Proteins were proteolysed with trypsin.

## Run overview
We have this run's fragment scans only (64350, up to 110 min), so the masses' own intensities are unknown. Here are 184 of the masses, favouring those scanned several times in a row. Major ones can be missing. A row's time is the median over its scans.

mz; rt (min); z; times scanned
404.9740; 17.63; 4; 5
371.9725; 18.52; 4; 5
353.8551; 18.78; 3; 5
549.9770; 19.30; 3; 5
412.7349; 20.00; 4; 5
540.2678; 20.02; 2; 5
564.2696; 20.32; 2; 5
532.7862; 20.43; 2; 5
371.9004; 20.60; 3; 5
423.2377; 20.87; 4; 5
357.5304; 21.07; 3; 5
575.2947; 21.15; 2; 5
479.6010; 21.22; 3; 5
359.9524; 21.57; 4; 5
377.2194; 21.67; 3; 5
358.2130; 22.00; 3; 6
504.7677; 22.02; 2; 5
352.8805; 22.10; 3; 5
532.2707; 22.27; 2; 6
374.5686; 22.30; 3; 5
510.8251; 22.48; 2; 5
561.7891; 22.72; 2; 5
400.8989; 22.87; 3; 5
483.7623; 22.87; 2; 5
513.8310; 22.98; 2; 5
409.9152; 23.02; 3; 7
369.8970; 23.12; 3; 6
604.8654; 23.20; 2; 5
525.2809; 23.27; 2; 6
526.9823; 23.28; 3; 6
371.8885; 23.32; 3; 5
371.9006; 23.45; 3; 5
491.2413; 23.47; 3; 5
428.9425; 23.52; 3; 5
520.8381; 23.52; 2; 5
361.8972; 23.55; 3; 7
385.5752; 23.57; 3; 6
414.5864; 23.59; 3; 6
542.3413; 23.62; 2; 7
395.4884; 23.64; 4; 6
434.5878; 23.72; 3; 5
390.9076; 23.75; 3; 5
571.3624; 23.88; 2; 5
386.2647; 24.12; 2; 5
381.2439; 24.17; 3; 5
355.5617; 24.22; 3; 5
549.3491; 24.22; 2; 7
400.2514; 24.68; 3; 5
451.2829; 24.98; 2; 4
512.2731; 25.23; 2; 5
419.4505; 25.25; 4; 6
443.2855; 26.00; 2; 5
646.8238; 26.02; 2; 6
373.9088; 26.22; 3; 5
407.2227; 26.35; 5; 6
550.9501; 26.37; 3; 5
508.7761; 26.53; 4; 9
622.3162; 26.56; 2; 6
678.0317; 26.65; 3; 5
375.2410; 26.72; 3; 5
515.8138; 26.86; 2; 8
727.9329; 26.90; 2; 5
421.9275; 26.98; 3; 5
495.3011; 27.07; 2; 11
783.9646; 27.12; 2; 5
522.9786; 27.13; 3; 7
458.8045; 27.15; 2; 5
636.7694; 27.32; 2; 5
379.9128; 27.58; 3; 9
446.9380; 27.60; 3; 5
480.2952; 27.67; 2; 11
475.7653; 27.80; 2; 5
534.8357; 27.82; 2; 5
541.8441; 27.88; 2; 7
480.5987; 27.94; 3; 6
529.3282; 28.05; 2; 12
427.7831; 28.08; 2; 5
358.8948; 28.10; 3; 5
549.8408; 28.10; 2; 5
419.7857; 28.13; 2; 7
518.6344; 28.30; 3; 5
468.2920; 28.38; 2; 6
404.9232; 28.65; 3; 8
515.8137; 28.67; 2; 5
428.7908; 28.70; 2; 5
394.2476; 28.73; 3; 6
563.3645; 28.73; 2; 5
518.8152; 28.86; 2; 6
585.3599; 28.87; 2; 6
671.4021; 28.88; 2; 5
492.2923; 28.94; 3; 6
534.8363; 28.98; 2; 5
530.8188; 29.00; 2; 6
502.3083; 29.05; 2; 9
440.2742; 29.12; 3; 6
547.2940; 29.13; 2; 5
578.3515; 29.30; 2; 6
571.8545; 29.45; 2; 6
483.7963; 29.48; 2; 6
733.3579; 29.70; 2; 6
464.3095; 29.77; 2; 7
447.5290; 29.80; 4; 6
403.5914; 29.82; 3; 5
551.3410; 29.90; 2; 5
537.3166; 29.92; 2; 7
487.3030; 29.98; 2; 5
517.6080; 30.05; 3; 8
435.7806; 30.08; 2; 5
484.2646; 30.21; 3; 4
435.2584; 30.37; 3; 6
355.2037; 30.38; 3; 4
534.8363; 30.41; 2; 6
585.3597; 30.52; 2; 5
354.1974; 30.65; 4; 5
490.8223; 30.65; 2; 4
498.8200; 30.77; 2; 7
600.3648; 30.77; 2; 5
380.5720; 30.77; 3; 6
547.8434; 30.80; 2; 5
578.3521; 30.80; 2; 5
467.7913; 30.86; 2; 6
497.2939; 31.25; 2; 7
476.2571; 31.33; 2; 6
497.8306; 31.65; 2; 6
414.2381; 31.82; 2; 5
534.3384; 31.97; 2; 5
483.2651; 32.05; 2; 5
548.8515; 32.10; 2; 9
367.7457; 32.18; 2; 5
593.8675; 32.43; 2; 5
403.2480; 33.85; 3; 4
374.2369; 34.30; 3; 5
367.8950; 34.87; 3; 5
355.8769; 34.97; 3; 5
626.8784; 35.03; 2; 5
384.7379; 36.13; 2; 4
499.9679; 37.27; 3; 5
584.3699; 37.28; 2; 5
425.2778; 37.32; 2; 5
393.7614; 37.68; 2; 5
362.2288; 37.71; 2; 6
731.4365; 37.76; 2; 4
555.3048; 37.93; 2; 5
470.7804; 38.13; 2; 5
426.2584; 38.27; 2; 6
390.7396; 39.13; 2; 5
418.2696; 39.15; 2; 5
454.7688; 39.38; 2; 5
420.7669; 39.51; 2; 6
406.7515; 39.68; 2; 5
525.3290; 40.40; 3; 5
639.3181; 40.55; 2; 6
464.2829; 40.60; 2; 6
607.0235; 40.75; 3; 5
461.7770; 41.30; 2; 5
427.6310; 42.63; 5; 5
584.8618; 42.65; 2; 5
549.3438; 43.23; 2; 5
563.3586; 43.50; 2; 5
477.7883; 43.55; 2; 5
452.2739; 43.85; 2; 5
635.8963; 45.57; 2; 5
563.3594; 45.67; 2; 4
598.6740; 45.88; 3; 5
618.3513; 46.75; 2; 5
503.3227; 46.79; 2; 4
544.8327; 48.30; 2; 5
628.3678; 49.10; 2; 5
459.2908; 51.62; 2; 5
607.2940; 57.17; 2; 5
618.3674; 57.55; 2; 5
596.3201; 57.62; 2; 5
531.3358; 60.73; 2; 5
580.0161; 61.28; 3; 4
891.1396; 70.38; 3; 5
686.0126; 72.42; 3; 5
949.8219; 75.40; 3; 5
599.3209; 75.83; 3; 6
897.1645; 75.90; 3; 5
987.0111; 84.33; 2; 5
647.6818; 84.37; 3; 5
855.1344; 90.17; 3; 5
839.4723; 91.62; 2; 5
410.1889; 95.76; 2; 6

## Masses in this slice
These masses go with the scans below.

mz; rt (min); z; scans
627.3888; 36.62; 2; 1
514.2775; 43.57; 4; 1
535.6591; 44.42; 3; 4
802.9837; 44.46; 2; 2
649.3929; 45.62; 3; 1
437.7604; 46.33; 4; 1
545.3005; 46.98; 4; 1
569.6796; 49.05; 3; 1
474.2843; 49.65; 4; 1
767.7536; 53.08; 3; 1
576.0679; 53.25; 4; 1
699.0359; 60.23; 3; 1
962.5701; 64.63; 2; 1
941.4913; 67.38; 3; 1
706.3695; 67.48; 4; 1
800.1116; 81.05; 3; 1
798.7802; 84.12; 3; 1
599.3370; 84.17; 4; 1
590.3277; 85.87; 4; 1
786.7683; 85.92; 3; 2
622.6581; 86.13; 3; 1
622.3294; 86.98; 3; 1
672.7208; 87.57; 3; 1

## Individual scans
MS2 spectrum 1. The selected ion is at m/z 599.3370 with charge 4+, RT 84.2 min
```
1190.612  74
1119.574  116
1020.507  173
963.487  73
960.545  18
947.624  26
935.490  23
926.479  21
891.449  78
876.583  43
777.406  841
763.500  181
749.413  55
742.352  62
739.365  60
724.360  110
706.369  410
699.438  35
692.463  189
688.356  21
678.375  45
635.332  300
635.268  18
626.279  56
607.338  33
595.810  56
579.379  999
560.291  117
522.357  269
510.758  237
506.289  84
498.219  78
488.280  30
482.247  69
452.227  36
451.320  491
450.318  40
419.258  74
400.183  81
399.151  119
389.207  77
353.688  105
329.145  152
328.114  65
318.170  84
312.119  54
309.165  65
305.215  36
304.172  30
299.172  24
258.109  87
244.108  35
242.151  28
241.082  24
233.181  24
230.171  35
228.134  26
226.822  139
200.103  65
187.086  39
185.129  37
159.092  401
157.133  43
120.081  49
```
Explained peaks:
451.320	y_1 +K(tmtpro)
522.357	y_2 +A
579.379	y_3 +G
692.463	y_4 +I
763.500	y_5 +A
876.583	y_6 +I
947.624	y_7 +A
419.258	b_1 +(tmtpro)-N
506.289	b_2 +S
635.332	b_3 +E
706.369	b_4 +A
777.406	b_5 +A
963.487	b_6 +W
1020.507	b_7 +G
1119.574	b_8 +V
1190.612	b_9 +A
488.280	b_2-H2O
688.356	b_4-H2O
607.338	a_3
678.375	a_4
749.413	a_5
935.490	a_6
157.133	int. AI-CO
185.129	int. AI
200.103	int. AQ
228.134	int. GVA
242.151	int. AIG
244.108	int. WG
258.109	int. QE
299.172	int. VAQ
329.145	int. AQE
400.183	int. AQEA
159.092	W immonium
305.215	intact tag
Assignment: (tmtpro)-NSEAAWGVAQEAIAIGAK(tmtpro) [99%]

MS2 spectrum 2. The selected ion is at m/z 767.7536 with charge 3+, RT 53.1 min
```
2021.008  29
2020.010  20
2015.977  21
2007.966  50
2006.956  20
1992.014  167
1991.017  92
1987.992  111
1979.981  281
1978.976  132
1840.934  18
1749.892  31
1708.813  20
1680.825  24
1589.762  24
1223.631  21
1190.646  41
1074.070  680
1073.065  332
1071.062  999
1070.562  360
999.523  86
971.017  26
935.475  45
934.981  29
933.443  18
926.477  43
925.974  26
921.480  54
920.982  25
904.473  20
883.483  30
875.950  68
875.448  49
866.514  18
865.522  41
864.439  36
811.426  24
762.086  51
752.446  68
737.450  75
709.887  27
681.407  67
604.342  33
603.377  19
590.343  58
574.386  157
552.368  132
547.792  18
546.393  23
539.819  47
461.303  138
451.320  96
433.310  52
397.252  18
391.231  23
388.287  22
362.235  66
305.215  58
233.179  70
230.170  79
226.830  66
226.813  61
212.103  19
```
Explained peaks:
451.320	y_1 +K(tmtpro)
552.368	y_2 +T
681.407	y_3 +E
752.446	y_4 +A
883.483	y_5 +M
547.792	y_7++ +PN
1223.631	y_8 +E
864.439	y_12++
1840.934	y_13 +I
920.982	y_13++
362.235	b_1 +(tmtpro)-G
461.303	b_2 +V
574.386	b_3 +I
737.450	b_4 +Y
539.819	b_7++ +QGR
604.342	b_8++ +E
709.887	b_10++ +PN
1749.892	b_13 +MAE
875.448	b_13++
925.974	b_14++ +T
1190.646	b_8-NH3
433.310	a_2
546.393	a_3
762.086	precursor-NH3+++
305.215	intact tag
875.950	b_13++ M+1
926.477	b_14++ M+1
Assignment: (tmtpro)-GVIYQGREPNMAETK(tmtpro) [99%]

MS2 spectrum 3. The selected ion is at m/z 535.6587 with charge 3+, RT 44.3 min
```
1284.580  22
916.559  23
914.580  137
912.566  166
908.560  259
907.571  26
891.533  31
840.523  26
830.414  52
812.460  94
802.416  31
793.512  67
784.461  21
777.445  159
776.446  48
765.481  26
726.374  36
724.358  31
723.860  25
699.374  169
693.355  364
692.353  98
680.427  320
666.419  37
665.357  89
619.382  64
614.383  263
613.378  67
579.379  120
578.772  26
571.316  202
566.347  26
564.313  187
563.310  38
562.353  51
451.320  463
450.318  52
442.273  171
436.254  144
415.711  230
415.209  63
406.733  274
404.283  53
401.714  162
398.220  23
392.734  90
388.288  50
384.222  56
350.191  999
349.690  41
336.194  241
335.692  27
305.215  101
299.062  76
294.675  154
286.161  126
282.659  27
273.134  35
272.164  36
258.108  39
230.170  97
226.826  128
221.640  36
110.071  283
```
Explained peaks:
451.320	y_1 +K(tmtpro)
579.379	y_2 +Q
680.427	y_3 +T
793.512	y_4 +I
442.273	b_1 +(tmtpro)-H
221.640	b_1++
571.316	b_2 +E
286.161	b_2++
699.374	b_3 +Q
350.191	b_3++
812.460	b_4 +L
406.733	b_4++
562.353	y_2-NH3
398.220	b_4-NH3++
784.461	a_4
258.108	int. EQ
110.071	H immonium
305.215	intact tag
Assignment: (tmtpro)-HEQLITQK(tmtpro) [99%]

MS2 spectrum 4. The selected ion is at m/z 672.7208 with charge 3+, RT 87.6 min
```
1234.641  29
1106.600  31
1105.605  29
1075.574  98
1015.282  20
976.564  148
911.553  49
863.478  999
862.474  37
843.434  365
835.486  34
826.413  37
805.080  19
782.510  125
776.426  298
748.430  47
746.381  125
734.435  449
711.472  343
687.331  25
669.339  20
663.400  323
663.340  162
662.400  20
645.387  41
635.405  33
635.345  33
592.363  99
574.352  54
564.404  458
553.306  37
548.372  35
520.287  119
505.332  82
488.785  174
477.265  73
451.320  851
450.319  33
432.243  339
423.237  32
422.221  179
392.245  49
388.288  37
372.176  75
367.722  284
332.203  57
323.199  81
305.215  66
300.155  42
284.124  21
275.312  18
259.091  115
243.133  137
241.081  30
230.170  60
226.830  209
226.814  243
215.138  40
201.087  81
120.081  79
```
Explained peaks:
451.320	y_1 +K(tmtpro)
564.404	y_2 +L
711.472	y_3 +F
782.510	y_4 +A
911.553	y_5 +E
392.245	b_1 +(tmtpro)-S
505.332	b_2 +L
592.363	b_3 +S
663.400	b_4 +A
734.435	b_5 +A
863.478	b_6 +E
976.564	b_7 +L
1105.605	b_8 +E
1234.641	b_9 +E
574.352	b_3-H2O
645.387	b_4-H2O
635.405	a_4
835.486	a_6
201.087	int. AE
215.138	int. EL-CO
241.081	int. EE-H2O
243.133	int. EL
259.091	int. EE
372.176	int. ELE
120.081	F immonium
305.215	intact tag
1106.600	b_8 M+1
Assignment: (tmtpro)-SLSAAELEEAFLK(tmtpro) [99%]
Probably mixed in: (tmtpro)-GDWLLADVPPEPFTR (3+), giving y_3 423.237, b_2 477.265, y_4 520.287, b_3 663.340, y_6 746.381, b_4 776.426, y_7 843.434, b_7 1075.574

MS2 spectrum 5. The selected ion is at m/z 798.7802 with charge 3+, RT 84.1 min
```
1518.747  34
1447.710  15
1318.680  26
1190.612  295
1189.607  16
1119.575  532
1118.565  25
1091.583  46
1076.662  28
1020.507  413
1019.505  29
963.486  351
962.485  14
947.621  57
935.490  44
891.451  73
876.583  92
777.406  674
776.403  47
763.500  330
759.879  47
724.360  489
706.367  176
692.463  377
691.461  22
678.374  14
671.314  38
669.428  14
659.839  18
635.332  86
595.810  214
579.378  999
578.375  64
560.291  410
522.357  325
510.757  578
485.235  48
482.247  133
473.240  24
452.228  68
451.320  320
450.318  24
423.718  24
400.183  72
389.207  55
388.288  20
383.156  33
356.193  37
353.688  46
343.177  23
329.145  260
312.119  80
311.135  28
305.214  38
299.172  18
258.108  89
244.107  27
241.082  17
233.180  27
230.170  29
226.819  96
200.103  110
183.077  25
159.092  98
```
The same neutral mass as scan 1, at another charge and at about the same time. Recurring here: that scan's b_9, y_1, y_2, y_3, y_4, y_5, y_6 and y_7.
Explained peaks:
451.320	y_1 +K(tmtpro)
522.357	y_2 +A
579.378	y_3 +G
692.463	y_4 +I
763.500	y_5 +A
876.583	y_6 +I
947.621	y_7 +A
1076.662	y_8 +E
635.332	b_3 +(tmtpro)-NSE
706.367	b_4 +A
777.406	b_5 +A
963.486	b_6 +W
1020.507	b_7 +G
1119.575	b_8 +V
1190.612	b_9 +A
1318.680	b_10 +Q
1447.710	b_11 +E
1518.747	b_12 +A
678.374	a_4
935.490	a_6
1091.583	a_8
200.103	int. AQ
244.107	int. WG
258.108	int. QE
299.172	int. VAQ
311.135	int. AQE-H2O
329.145	int. AQE
343.177	int. WGV
356.193	int. GVAQ
400.183	int. AQEA
159.092	W immonium
305.214	intact tag
Assignment: (tmtpro)-NSEAAWGVAQEAIAIGAK(tmtpro) [99%]

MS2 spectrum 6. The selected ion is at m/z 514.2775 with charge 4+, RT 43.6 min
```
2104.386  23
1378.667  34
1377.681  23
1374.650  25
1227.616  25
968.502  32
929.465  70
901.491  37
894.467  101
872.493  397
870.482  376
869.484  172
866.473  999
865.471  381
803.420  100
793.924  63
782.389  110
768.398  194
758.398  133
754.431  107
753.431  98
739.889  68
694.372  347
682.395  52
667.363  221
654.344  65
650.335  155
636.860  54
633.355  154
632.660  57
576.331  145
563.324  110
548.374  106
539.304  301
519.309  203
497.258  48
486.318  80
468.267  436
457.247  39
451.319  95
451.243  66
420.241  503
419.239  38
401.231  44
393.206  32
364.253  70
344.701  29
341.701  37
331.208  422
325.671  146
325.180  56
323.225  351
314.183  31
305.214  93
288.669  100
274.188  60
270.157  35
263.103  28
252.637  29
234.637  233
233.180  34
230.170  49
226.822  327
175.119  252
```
Explained peaks: none made
Assignment: no confident match

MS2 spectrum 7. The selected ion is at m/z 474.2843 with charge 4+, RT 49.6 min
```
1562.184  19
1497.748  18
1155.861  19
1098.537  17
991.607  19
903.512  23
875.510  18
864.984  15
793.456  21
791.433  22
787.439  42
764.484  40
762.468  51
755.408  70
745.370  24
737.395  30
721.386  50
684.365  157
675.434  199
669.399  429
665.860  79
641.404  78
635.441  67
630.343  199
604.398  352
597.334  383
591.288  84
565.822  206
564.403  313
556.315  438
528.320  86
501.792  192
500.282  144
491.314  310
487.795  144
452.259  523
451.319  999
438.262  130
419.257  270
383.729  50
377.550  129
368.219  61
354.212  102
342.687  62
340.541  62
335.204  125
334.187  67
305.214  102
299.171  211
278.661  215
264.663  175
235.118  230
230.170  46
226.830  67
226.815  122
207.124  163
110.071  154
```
Explained peaks:
451.319	y_1 +K(tmtpro)
564.403	y_2 +L
635.441	y_3 +A
764.484	y_4 +E
991.607	y_6 +VQ
419.257	b_1 +(tmtpro)-N
556.315	b_2 +H
278.661	b_2++
669.399	b_3 +L
335.204	b_3++
383.729	b_4++ +P
903.512	b_5 +H
452.259	b_5++
501.792	b_6++ +V
565.822	b_7++ +Q
377.550	b_7+++
630.343	b_8++ +E
665.860	b_9++ +A
875.510	y_5-NH3
438.262	y_5-NH3++
487.795	y_6-NH3++
528.320	a_2
641.404	a_3
207.124	int. PH-CO
235.118	int. PH
334.187	int. PHV
591.288	int. PHVQE
110.071	H immonium
305.214	intact tag
Assignment: (tmtpro)-NHLPHVQEALK(tmtpro) [99%]

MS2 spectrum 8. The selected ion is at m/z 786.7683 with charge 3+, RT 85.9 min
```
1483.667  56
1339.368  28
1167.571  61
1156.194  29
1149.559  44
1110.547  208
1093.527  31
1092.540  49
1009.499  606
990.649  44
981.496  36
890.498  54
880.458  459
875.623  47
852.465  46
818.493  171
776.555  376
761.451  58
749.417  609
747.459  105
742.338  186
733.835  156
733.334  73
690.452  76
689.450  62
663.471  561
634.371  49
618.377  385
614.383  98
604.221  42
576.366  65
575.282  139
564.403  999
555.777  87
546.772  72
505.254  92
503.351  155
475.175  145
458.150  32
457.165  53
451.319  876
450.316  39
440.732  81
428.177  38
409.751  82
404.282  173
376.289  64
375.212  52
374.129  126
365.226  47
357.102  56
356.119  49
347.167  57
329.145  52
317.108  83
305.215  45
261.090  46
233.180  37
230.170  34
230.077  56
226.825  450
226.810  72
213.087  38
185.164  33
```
Explained peaks:
451.319	y_1 +K(tmtpro)
564.403	y_2 +I
663.471	y_3 +V
776.555	y_4 +L
875.623	y_5 +V
990.649	y_6 +D
404.282	b_1 +(tmtpro)-V
503.351	b_2 +V
618.377	b_3 +D
749.417	b_4 +M
880.458	b_5 +M
1009.499	b_6 +E
1110.547	b_7 +T
1167.571	b_8 +G
1483.667	b_11 +SND
1092.540	b_7-H2O
1149.559	b_8-H2O
376.289	a_1
852.465	a_5
230.077	int. ND
261.090	int. ME
317.108	int. SND
329.145	int. NDV
374.129	int. GSND
305.215	intact tag
Assignment: (tmtpro)-VVDMMETGSNDVLVIK(tmtpro) [65%]; or (tmtpro)-VVDMMETGSNDVIVIK(tmtpro) [35%]
The I/L forms fit the peaks equally well.
Probably mixed in: (tmtpro)-DITLAM(ox)DC(cam)AASEFYK(tmtpro) (3+), giving y_2 614.383, b_3 634.371, b_4 747.459, y_3 761.451, b_5 818.493, y_4 890.498

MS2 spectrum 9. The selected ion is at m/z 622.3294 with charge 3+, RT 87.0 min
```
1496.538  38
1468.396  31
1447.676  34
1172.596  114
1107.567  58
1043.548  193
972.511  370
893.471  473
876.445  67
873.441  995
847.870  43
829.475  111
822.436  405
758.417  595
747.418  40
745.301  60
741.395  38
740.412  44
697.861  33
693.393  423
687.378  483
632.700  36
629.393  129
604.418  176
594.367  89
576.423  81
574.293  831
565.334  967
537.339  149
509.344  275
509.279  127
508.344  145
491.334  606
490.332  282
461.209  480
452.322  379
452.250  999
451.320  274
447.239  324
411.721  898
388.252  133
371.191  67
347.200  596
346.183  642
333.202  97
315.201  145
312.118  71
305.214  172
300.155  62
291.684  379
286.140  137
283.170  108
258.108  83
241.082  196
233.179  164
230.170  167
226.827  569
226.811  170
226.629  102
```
Explained peaks:
346.183	y_3 +NGR
461.209	y_4 +D
574.293	y_5 +L
687.378	y_6 +L
758.417	y_7 +A
873.441	y_8 +D
972.511	y_9 +V
1043.548	y_10 +A
1172.596	y_11 +E
452.250	b_1 +(tmtpro)-M(ox)
565.334	b_2 +L
693.393	b_3 +Q
822.436	b_4 +E
893.471	b_5 +A
1107.567	b_7 +VD
740.412	y_7-H2O
741.395	y_7-NH3
629.393	b_3-CH4SO
829.475	b_5-CH4SO
876.445	b_5-NH3
537.339	a_2
258.108	int. QE
286.140	int. AVD
300.155	int. EAV
371.191	int. LQE
305.214	intact tag
Assignment: (tmtpro)-M(ox)LQEAVDALLDNGR [99%]

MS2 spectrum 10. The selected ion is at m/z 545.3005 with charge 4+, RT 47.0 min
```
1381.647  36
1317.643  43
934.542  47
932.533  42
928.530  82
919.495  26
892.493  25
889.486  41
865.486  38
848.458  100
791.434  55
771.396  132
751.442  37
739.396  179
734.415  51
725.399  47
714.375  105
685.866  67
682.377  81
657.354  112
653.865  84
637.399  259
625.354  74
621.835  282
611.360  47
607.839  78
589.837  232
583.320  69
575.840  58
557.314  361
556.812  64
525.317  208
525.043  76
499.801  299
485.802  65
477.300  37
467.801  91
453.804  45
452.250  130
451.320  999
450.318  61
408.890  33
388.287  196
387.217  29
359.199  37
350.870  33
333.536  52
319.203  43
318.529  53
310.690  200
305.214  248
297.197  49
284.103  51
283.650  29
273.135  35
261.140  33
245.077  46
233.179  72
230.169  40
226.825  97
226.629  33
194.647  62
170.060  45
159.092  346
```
Explained peaks:
451.320	y_1 +K(tmtpro)
637.399	y_2 +W
319.203	y_2++
751.442	y_3 +N
865.486	y_5 +GG
452.250	b_1 +(tmtpro)-M(ox)
499.801	b_3++ +NK(tmtpro)
557.314	b_4++ +D
621.835	b_5++ +E
657.354	b_6++ +A
685.866	b_7++ +G
714.375	b_8++ +G
771.396	b_9++ +N
310.690	y_2-NH3++
734.415	y_3-NH3
791.434	y_4-NH3
848.458	y_5-NH3
919.495	y_6-NH3
245.077	int. DE
159.092	W immonium
305.214	intact tag
Assignment: (tmtpro)-M(ox)NK(tmtpro)DEAGGNWK(tmtpro) [99%]

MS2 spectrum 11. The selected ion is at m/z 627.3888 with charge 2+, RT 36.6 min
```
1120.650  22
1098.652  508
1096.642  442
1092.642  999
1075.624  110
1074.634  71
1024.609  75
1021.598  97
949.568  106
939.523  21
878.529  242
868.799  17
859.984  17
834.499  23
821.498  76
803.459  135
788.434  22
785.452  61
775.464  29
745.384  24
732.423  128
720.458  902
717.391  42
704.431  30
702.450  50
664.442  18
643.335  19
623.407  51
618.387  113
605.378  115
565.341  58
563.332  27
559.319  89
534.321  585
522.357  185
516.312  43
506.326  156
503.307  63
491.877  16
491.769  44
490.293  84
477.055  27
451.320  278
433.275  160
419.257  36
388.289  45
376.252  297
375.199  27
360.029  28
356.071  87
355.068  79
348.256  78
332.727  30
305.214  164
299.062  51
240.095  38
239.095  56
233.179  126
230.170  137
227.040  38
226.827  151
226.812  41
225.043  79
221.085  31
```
Explained peaks:
451.320	y_1 +K(tmtpro)
522.357	y_2 +A
623.407	y_3 +T
720.458	y_4 +P
821.498	y_5 +T
878.529	y_6 +G
376.252	b_1 +(tmtpro)-A
433.275	b_2 +G
534.321	b_3 +T
732.423	b_5 +PT
803.459	b_6 +A
702.450	y_4-H2O
516.312	b_3-H2O
785.452	b_6-H2O
348.256	a_1
506.326	a_3
704.431	a_5
775.464	a_6
618.387	precursor-H2O++
305.214	intact tag
Assignment: (tmtpro)-AGTPTAK(tmtpro) [99%]

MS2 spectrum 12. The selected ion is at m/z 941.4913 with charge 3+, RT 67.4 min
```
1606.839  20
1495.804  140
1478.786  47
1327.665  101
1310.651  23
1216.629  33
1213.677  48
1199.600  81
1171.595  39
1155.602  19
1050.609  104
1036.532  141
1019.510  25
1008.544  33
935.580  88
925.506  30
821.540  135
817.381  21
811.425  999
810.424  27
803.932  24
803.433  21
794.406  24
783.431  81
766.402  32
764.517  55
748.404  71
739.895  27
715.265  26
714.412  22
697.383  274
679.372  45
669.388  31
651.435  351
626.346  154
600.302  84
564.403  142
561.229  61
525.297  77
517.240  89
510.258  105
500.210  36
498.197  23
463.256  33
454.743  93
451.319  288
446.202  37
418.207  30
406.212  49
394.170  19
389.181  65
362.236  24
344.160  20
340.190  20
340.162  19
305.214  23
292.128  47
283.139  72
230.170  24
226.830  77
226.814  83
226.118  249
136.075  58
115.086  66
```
Explained peaks:
451.319	y_1 +K(tmtpro)
564.403	y_2 +L
651.435	y_3 +S
764.517	y_4 +L
821.540	y_5 +G
935.580	y_6 +N
1050.609	y_7 +D
1213.677	y_8 +Y
1495.804	y_11 +PAN
748.404	y_11++
362.236	b_1 +(tmtpro)-G
525.297	b_2 +Y
626.346	b_3 +T
697.383	b_4 +A
811.425	b_5 +N
1036.532	b_7 +PQ
1199.600	b_8 +Y
1327.665	b_9 +Q
1478.786	y_11-NH3
739.895	y_11-NH3++
1606.839	y_12-NH3
803.433	y_12-H2O++
679.372	b_4-H2O
794.406	b_5-NH3
1019.510	b_7-NH3
669.388	a_4
783.431	a_5
1008.544	a_7
226.118	int. PQ
283.139	int. ANP
292.128	int. QY
340.162	int. NPQ
389.181	int. PQY
446.202	int. PANY
517.240	int. PQYQ
561.229	int. PANYD
136.075	Y immonium
305.214	intact tag
803.932	y_12-H2O++ M+1
Assignment: (tmtpro)-GYTANPQYQPANYDNGLSLK(tmtpro) [99%]

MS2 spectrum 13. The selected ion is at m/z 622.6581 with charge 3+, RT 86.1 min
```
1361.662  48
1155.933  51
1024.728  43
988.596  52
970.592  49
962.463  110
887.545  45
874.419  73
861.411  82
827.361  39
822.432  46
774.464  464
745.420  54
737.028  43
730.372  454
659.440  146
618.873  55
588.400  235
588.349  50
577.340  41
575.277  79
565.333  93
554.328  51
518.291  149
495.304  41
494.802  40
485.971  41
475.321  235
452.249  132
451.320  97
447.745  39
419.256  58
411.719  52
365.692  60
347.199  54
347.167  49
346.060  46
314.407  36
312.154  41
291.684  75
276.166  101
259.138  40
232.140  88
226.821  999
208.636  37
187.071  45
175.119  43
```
Against scan 9, this peptide measures about 0.99 Da heavier. Shared peaks include scan 9's b_1, b_2 and b_4. Moved by the same mass: scan 9's y_3 to 347.167, y_5 to 575.277, y_8 to 874.419.
Explained peaks:
175.119	y_1 +R
232.140	y_2 +G
347.167	y_3 +N(deam)
575.277	y_5 +LD
874.419	y_8 +DAL
452.249	b_1 +(tmtpro)-M(ox)
565.333	b_2 +L
822.432	b_4 +QE
Assignment: (tmtpro)-M(ox)LQEAVDALLDN(deam)GR [90%]

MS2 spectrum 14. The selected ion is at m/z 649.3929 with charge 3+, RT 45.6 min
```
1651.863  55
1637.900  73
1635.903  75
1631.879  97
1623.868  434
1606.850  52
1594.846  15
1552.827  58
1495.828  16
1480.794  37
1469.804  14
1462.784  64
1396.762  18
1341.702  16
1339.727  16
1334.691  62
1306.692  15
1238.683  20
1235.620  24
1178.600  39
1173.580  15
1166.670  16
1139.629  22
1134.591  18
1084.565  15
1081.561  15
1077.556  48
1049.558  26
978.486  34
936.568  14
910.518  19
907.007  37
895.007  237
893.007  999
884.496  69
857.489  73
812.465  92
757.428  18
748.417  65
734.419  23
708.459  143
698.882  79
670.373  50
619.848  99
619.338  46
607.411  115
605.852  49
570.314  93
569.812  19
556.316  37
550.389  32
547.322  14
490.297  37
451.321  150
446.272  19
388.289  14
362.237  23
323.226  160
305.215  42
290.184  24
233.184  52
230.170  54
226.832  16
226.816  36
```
Explained peaks:
451.321	y_1 +K(tmtpro)
550.389	y_2 +V
607.411	y_3 +G
362.237	b_1 +(tmtpro)-G
490.297	b_3 +AG
305.215	intact tag
Assignment: (tmtpro)-GAGLGGPVGAALNGVK(tmtpro) [30%]; or anything else [70%]

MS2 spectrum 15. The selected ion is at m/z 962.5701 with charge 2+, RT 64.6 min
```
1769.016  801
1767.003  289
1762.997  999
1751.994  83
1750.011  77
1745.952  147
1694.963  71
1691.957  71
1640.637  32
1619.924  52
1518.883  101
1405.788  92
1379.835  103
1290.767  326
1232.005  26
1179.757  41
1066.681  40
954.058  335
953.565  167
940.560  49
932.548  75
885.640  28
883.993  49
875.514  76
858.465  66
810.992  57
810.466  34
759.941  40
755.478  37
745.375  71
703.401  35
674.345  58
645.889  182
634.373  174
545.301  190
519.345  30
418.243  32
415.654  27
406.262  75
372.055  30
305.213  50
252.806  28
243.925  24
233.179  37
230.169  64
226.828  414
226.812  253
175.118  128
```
Explained peaks:
175.118	y_1 +R
545.301	y_4 +LQE
674.345	y_5 +E
745.375	y_6 +A
858.465	y_7 +L
1290.767	y_8 +K(tmtpro)
645.889	y_8++
1405.788	y_9 +D
703.401	y_9++
1518.883	y_10 +I
759.941	y_10++
406.262	b_1 +(tmtpro)-T
519.345	b_2 +I
634.373	b_3 +D
1066.681	b_4 +K(tmtpro)
1179.757	b_5 +L
1379.835	b_7 +AE
810.992	b_9++ +LQ
1750.011	b_10 +E
875.514	b_10++
953.565	precursor-H2O++
954.058	precursor-NH3++
305.213	intact tag
Assignment: (tmtpro)-TIDK(tmtpro)LAELQER [99%]

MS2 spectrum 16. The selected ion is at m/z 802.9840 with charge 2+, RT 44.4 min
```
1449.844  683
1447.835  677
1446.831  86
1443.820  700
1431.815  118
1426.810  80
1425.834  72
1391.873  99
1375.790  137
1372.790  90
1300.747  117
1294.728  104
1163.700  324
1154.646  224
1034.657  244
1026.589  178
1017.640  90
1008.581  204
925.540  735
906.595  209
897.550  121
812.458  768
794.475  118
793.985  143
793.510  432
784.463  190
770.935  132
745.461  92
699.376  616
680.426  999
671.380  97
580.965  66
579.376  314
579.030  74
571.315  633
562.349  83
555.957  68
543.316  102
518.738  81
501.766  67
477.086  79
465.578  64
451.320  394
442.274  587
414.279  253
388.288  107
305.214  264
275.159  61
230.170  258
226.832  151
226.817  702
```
The same neutral mass as scan 3, at another charge and at about the same time. Recurring here: that scan's b_1, b_2, b_3, b_4, y_1, y_2, y_3 and y_4.
Explained peaks:
451.320	y_1 +K(tmtpro)
579.376	y_2 +Q
680.426	y_3 +T
793.510	y_4 +I
906.595	y_5 +L
1034.657	y_6 +Q
1163.700	y_7 +E
442.274	b_1 +(tmtpro)-H
571.315	b_2 +E
699.376	b_3 +Q
812.458	b_4 +L
925.540	b_5 +I
1026.589	b_6 +T
1154.646	b_7 +Q
562.349	y_2-NH3
1008.581	b_6-H2O
414.279	a_1
543.316	a_2
671.380	a_3
784.463	a_4
897.550	a_5
793.985	precursor-H2O++
794.475	precursor-NH3++
305.214	intact tag
Assignment: (tmtpro)-HEQLITQK(tmtpro) [99%]

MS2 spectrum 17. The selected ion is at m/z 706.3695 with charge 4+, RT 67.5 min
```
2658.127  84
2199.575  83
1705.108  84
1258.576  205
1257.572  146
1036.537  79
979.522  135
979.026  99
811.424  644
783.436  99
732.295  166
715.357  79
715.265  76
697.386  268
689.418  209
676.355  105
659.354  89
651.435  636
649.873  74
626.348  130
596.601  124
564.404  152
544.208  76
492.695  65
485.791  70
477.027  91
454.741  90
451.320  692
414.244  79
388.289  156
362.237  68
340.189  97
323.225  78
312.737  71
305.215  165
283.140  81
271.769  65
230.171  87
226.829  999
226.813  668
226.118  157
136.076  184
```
Same neutral mass as scan 12, at another charge and at about the same time. The peaks in common include that scan's b_1, b_3, b_4, b_5, b_7, y_1, y_2 and y_3.
Explained peaks:
451.320	y_1 +K(tmtpro)
564.404	y_2 +L
651.435	y_3 +S
362.237	b_1 +(tmtpro)-G
626.348	b_3 +YT
697.386	b_4 +A
811.424	b_5 +N
1036.537	b_7 +PQ
783.436	a_5
283.140	int. ANP
136.076	Y immonium
305.215	intact tag
Assignment: (tmtpro)-GYTANPQYQPANYDNGLSLK(tmtpro) [90%]

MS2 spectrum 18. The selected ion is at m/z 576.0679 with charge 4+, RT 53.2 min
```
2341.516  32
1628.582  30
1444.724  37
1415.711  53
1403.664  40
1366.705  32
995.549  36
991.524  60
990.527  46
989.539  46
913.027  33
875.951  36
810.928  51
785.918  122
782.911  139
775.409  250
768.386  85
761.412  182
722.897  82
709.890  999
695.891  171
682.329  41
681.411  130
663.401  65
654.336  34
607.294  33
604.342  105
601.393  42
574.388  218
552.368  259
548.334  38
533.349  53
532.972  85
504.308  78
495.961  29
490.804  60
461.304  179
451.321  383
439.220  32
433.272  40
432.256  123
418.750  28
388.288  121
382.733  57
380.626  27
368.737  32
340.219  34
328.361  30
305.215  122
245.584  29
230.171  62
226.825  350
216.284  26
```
The same neutral mass as scan 2, at another charge and at about the same time. Recurring here: scan 2's b_2, b_3, b_8++, b_10++, y_1, y_2 and y_3.
Explained peaks:
451.321	y_1 +K(tmtpro)
552.368	y_2 +T
681.411	y_3 +E
782.911	y_11++
461.304	b_2 +(tmtpro)-GV
574.388	b_3 +I
604.342	b_8++
709.890	b_10++ +PN
775.409	b_11++ +M
810.928	b_12++ +A
663.401	y_3-H2O
305.215	intact tag
Assignment: (tmtpro)-GVIYQGREPNMAETK(tmtpro) [99%]

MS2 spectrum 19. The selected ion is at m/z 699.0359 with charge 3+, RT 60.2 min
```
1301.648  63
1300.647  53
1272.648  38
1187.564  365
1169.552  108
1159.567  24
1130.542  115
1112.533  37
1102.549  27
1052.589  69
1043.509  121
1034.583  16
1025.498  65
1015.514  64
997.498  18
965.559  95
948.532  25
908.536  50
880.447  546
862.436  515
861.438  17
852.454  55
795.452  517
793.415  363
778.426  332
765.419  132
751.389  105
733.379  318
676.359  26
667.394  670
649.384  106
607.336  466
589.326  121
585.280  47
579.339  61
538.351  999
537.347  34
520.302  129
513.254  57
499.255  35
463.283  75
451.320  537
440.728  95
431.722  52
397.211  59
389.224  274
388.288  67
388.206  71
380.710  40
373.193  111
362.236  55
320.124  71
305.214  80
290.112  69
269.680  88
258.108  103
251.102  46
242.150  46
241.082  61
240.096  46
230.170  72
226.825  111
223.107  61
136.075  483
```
Explained peaks:
451.320	y_1 +K(tmtpro)
538.351	y_2 +S
269.680	y_2++
667.394	y_3 +E
795.452	y_4 +Q
908.536	y_5 +I
965.559	y_6 +G
1052.589	y_7 +S
362.236	b_1 +(tmtpro)-G
463.283	b_2 +T
520.302	b_3 +G
607.336	b_4 +S
793.415	b_5 +W
880.447	b_6 +S
1043.509	b_7 +Y
1130.542	b_8 +S
1187.564	b_9 +G
1300.647	b_10 +I
649.384	y_3-H2O
778.426	y_4-NH3
389.224	y_4-H2O++
948.532	y_6-NH3
1034.583	y_7-H2O
589.326	b_4-H2O
862.436	b_6-H2O
1025.498	b_7-H2O
1112.533	b_8-H2O
1169.552	b_9-H2O
579.339	a_4
765.419	a_5
852.454	a_6
1015.514	a_7
1102.549	a_8
1159.567	a_9
1272.648	a_10
223.107	int. SY-CO
240.096	int. QE-H2O
242.150	int. IQ
251.102	int. SY
258.108	int. QE
136.075	Y immonium
305.214	intact tag
1301.648	b_10 M+1
Assignment: (tmtpro)-GTGSWSYSGIQESK(tmtpro) [99%]

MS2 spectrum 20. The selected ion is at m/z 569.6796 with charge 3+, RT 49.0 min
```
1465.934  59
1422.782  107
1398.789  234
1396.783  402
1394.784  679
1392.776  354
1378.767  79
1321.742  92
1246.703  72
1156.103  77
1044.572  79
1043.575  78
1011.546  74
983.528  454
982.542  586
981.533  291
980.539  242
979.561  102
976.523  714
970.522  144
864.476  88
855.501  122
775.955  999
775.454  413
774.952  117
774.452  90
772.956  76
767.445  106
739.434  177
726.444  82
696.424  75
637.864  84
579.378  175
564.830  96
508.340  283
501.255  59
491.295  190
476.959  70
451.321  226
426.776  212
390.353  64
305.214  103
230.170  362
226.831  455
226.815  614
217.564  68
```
Explained peaks:
451.321	y_1 +K(tmtpro)
508.340	y_2 +G
579.378	y_3 +A
726.444	y_4 +F
970.522	y_6 +DE
426.776	b_2++ +(tmtpro)-K(tmtpro)D
491.295	b_3++ +E
564.830	b_4++ +F
305.214	intact tag
Assignment: (tmtpro)-K(tmtpro)DEFAGK(tmtpro) [90%]

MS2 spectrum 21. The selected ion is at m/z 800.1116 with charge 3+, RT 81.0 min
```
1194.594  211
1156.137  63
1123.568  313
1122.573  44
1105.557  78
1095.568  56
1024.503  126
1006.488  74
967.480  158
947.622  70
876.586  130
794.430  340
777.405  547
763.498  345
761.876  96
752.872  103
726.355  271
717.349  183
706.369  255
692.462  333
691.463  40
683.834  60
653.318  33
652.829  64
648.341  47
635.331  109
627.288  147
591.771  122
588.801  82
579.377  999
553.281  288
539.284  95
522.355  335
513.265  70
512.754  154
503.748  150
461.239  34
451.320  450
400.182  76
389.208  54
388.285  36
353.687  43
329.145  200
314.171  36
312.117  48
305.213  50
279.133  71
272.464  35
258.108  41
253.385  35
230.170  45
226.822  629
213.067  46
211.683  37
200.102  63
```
Against scan 1, this peptide measures about 3.99 Da heavier. The peaks in common include scan 1's b_5, y_1, y_2, y_3, y_4, y_5, y_6 and y_7. Shifted by that mass: that scan's b_6 to 967.480, b_7 to 1024.503, b_8 to 1123.568.
Explained peaks:
451.320	y_1 +K(tmtpro)
522.355	y_2 +A
579.377	y_3 +G
692.462	y_4 +I
763.498	y_5 +A
876.586	y_6 +I
947.622	y_7 +A
635.331	b_3 +(tmtpro)-NSE
706.369	b_4 +A
777.405	b_5 +A
967.480	b_6 +W(kyn)
1024.503	b_7 +G
1123.568	b_8 +V
1006.488	b_7-H2O
1105.557	b_8-H2O
1095.568	a_8
794.430	precursor-NH3+++
200.102	int. AQ
258.108	int. QE
314.171	int. EAI
329.145	int. AQE
400.182	int. AQEA
305.213	intact tag
Assignment: (tmtpro)-NSEAAW(kyn)GVAQEAIAIGAK(tmtpro) [90%]

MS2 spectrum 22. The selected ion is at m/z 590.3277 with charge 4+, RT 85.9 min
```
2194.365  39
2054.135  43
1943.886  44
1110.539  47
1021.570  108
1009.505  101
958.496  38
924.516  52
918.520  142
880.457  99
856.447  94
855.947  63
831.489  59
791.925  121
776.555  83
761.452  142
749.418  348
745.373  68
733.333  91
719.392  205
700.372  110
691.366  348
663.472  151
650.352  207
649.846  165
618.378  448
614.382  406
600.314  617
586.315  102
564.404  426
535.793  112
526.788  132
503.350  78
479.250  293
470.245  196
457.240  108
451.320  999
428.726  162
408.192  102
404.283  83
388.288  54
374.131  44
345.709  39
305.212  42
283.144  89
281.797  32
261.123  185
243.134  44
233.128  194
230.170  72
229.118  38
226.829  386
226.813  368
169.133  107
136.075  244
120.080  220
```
Explained peaks:
451.320	y_1 +K(tmtpro)
564.404	y_2 +I
663.472	y_3 +V
776.555	y_4 +L
404.283	b_1 +(tmtpro)-V
503.350	b_2 +V
618.378	b_3 +D
749.418	b_4 +M
880.457	b_5 +M
1009.505	b_6 +E
1110.539	b_7 +T
374.131	int. GSND
305.212	intact tag
Assignment: (tmtpro)-VVDMMETGSNDVLVIK(tmtpro) [65%]; or (tmtpro)-VVDMMETGSNDVIVIK(tmtpro) [35%]
The I/L forms fit the peaks equally well.

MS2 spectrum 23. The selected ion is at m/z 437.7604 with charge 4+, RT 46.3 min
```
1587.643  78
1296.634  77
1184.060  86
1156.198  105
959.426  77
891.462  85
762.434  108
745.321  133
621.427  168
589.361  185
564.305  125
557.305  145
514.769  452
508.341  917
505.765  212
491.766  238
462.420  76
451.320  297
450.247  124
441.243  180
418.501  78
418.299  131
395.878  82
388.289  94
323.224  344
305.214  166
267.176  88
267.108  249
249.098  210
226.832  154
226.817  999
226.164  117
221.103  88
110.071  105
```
Explained peaks:
451.320	y_1 +K(tmtpro)
226.164	y_1++
508.341	y_2 +G
621.427	y_3 +L
589.361	y_8++
450.247	b_5++
514.769	b_6++ +E
564.305	b_7++ +V
441.243	b_5-H2O++
505.765	b_6-H2O++
110.071	H immonium
305.214	intact tag
Assignment: (tmtpro)-EHLSQEVLGK(tmtpro) [99%]

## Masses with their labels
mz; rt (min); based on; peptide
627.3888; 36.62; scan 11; (tmtpro)-AGTPTAK(tmtpro)
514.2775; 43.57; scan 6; unknown
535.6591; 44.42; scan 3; (tmtpro)-HEQLITQK(tmtpro)
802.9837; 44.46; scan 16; (tmtpro)-HEQLITQK(tmtpro)
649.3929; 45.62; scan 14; (tmtpro)-GAGLGGPVGAALNGVK(tmtpro) (only a guess)
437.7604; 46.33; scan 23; (tmtpro)-EHLSQEVLGK(tmtpro)
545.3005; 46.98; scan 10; (tmtpro)-M(ox)NK(tmtpro)DEAGGNWK(tmtpro)
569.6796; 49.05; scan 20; (tmtpro)-K(tmtpro)DEFAGK(tmtpro)
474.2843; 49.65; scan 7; (tmtpro)-NHLPHVQEALK(tmtpro)
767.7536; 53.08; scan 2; (tmtpro)-GVIYQGREPNMAETK(tmtpro)
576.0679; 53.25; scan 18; (tmtpro)-GVIYQGREPNMAETK(tmtpro)
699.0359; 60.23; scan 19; (tmtpro)-GTGSWSYSGIQESK(tmtpro)
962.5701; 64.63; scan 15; (tmtpro)-TIDK(tmtpro)LAELQER
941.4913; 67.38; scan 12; (tmtpro)-GYTANPQYQPANYDNGLSLK(tmtpro)
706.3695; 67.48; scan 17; (tmtpro)-GYTANPQYQPANYDNGLSLK(tmtpro)
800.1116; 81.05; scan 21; (tmtpro)-NSEAAW(kyn)GVAQEAIAIGAK(tmtpro)
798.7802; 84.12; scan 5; (tmtpro)-NSEAAWGVAQEAIAIGAK(tmtpro)
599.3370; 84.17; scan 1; (tmtpro)-NSEAAWGVAQEAIAIGAK(tmtpro)
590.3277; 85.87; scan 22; (tmtpro)-VVDMMETGSNDVLVIK(tmtpro) (I or L uncertain)
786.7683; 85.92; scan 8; (tmtpro)-VVDMMETGSNDVLVIK(tmtpro) (I or L uncertain)
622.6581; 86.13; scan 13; (tmtpro)-M(ox)LQEAVDALLDN(deam)GR
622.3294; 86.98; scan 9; (tmtpro)-M(ox)LQEAVDALLDNGR
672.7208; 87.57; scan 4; (tmtpro)-SLSAAELEEAFLK(tmtpro)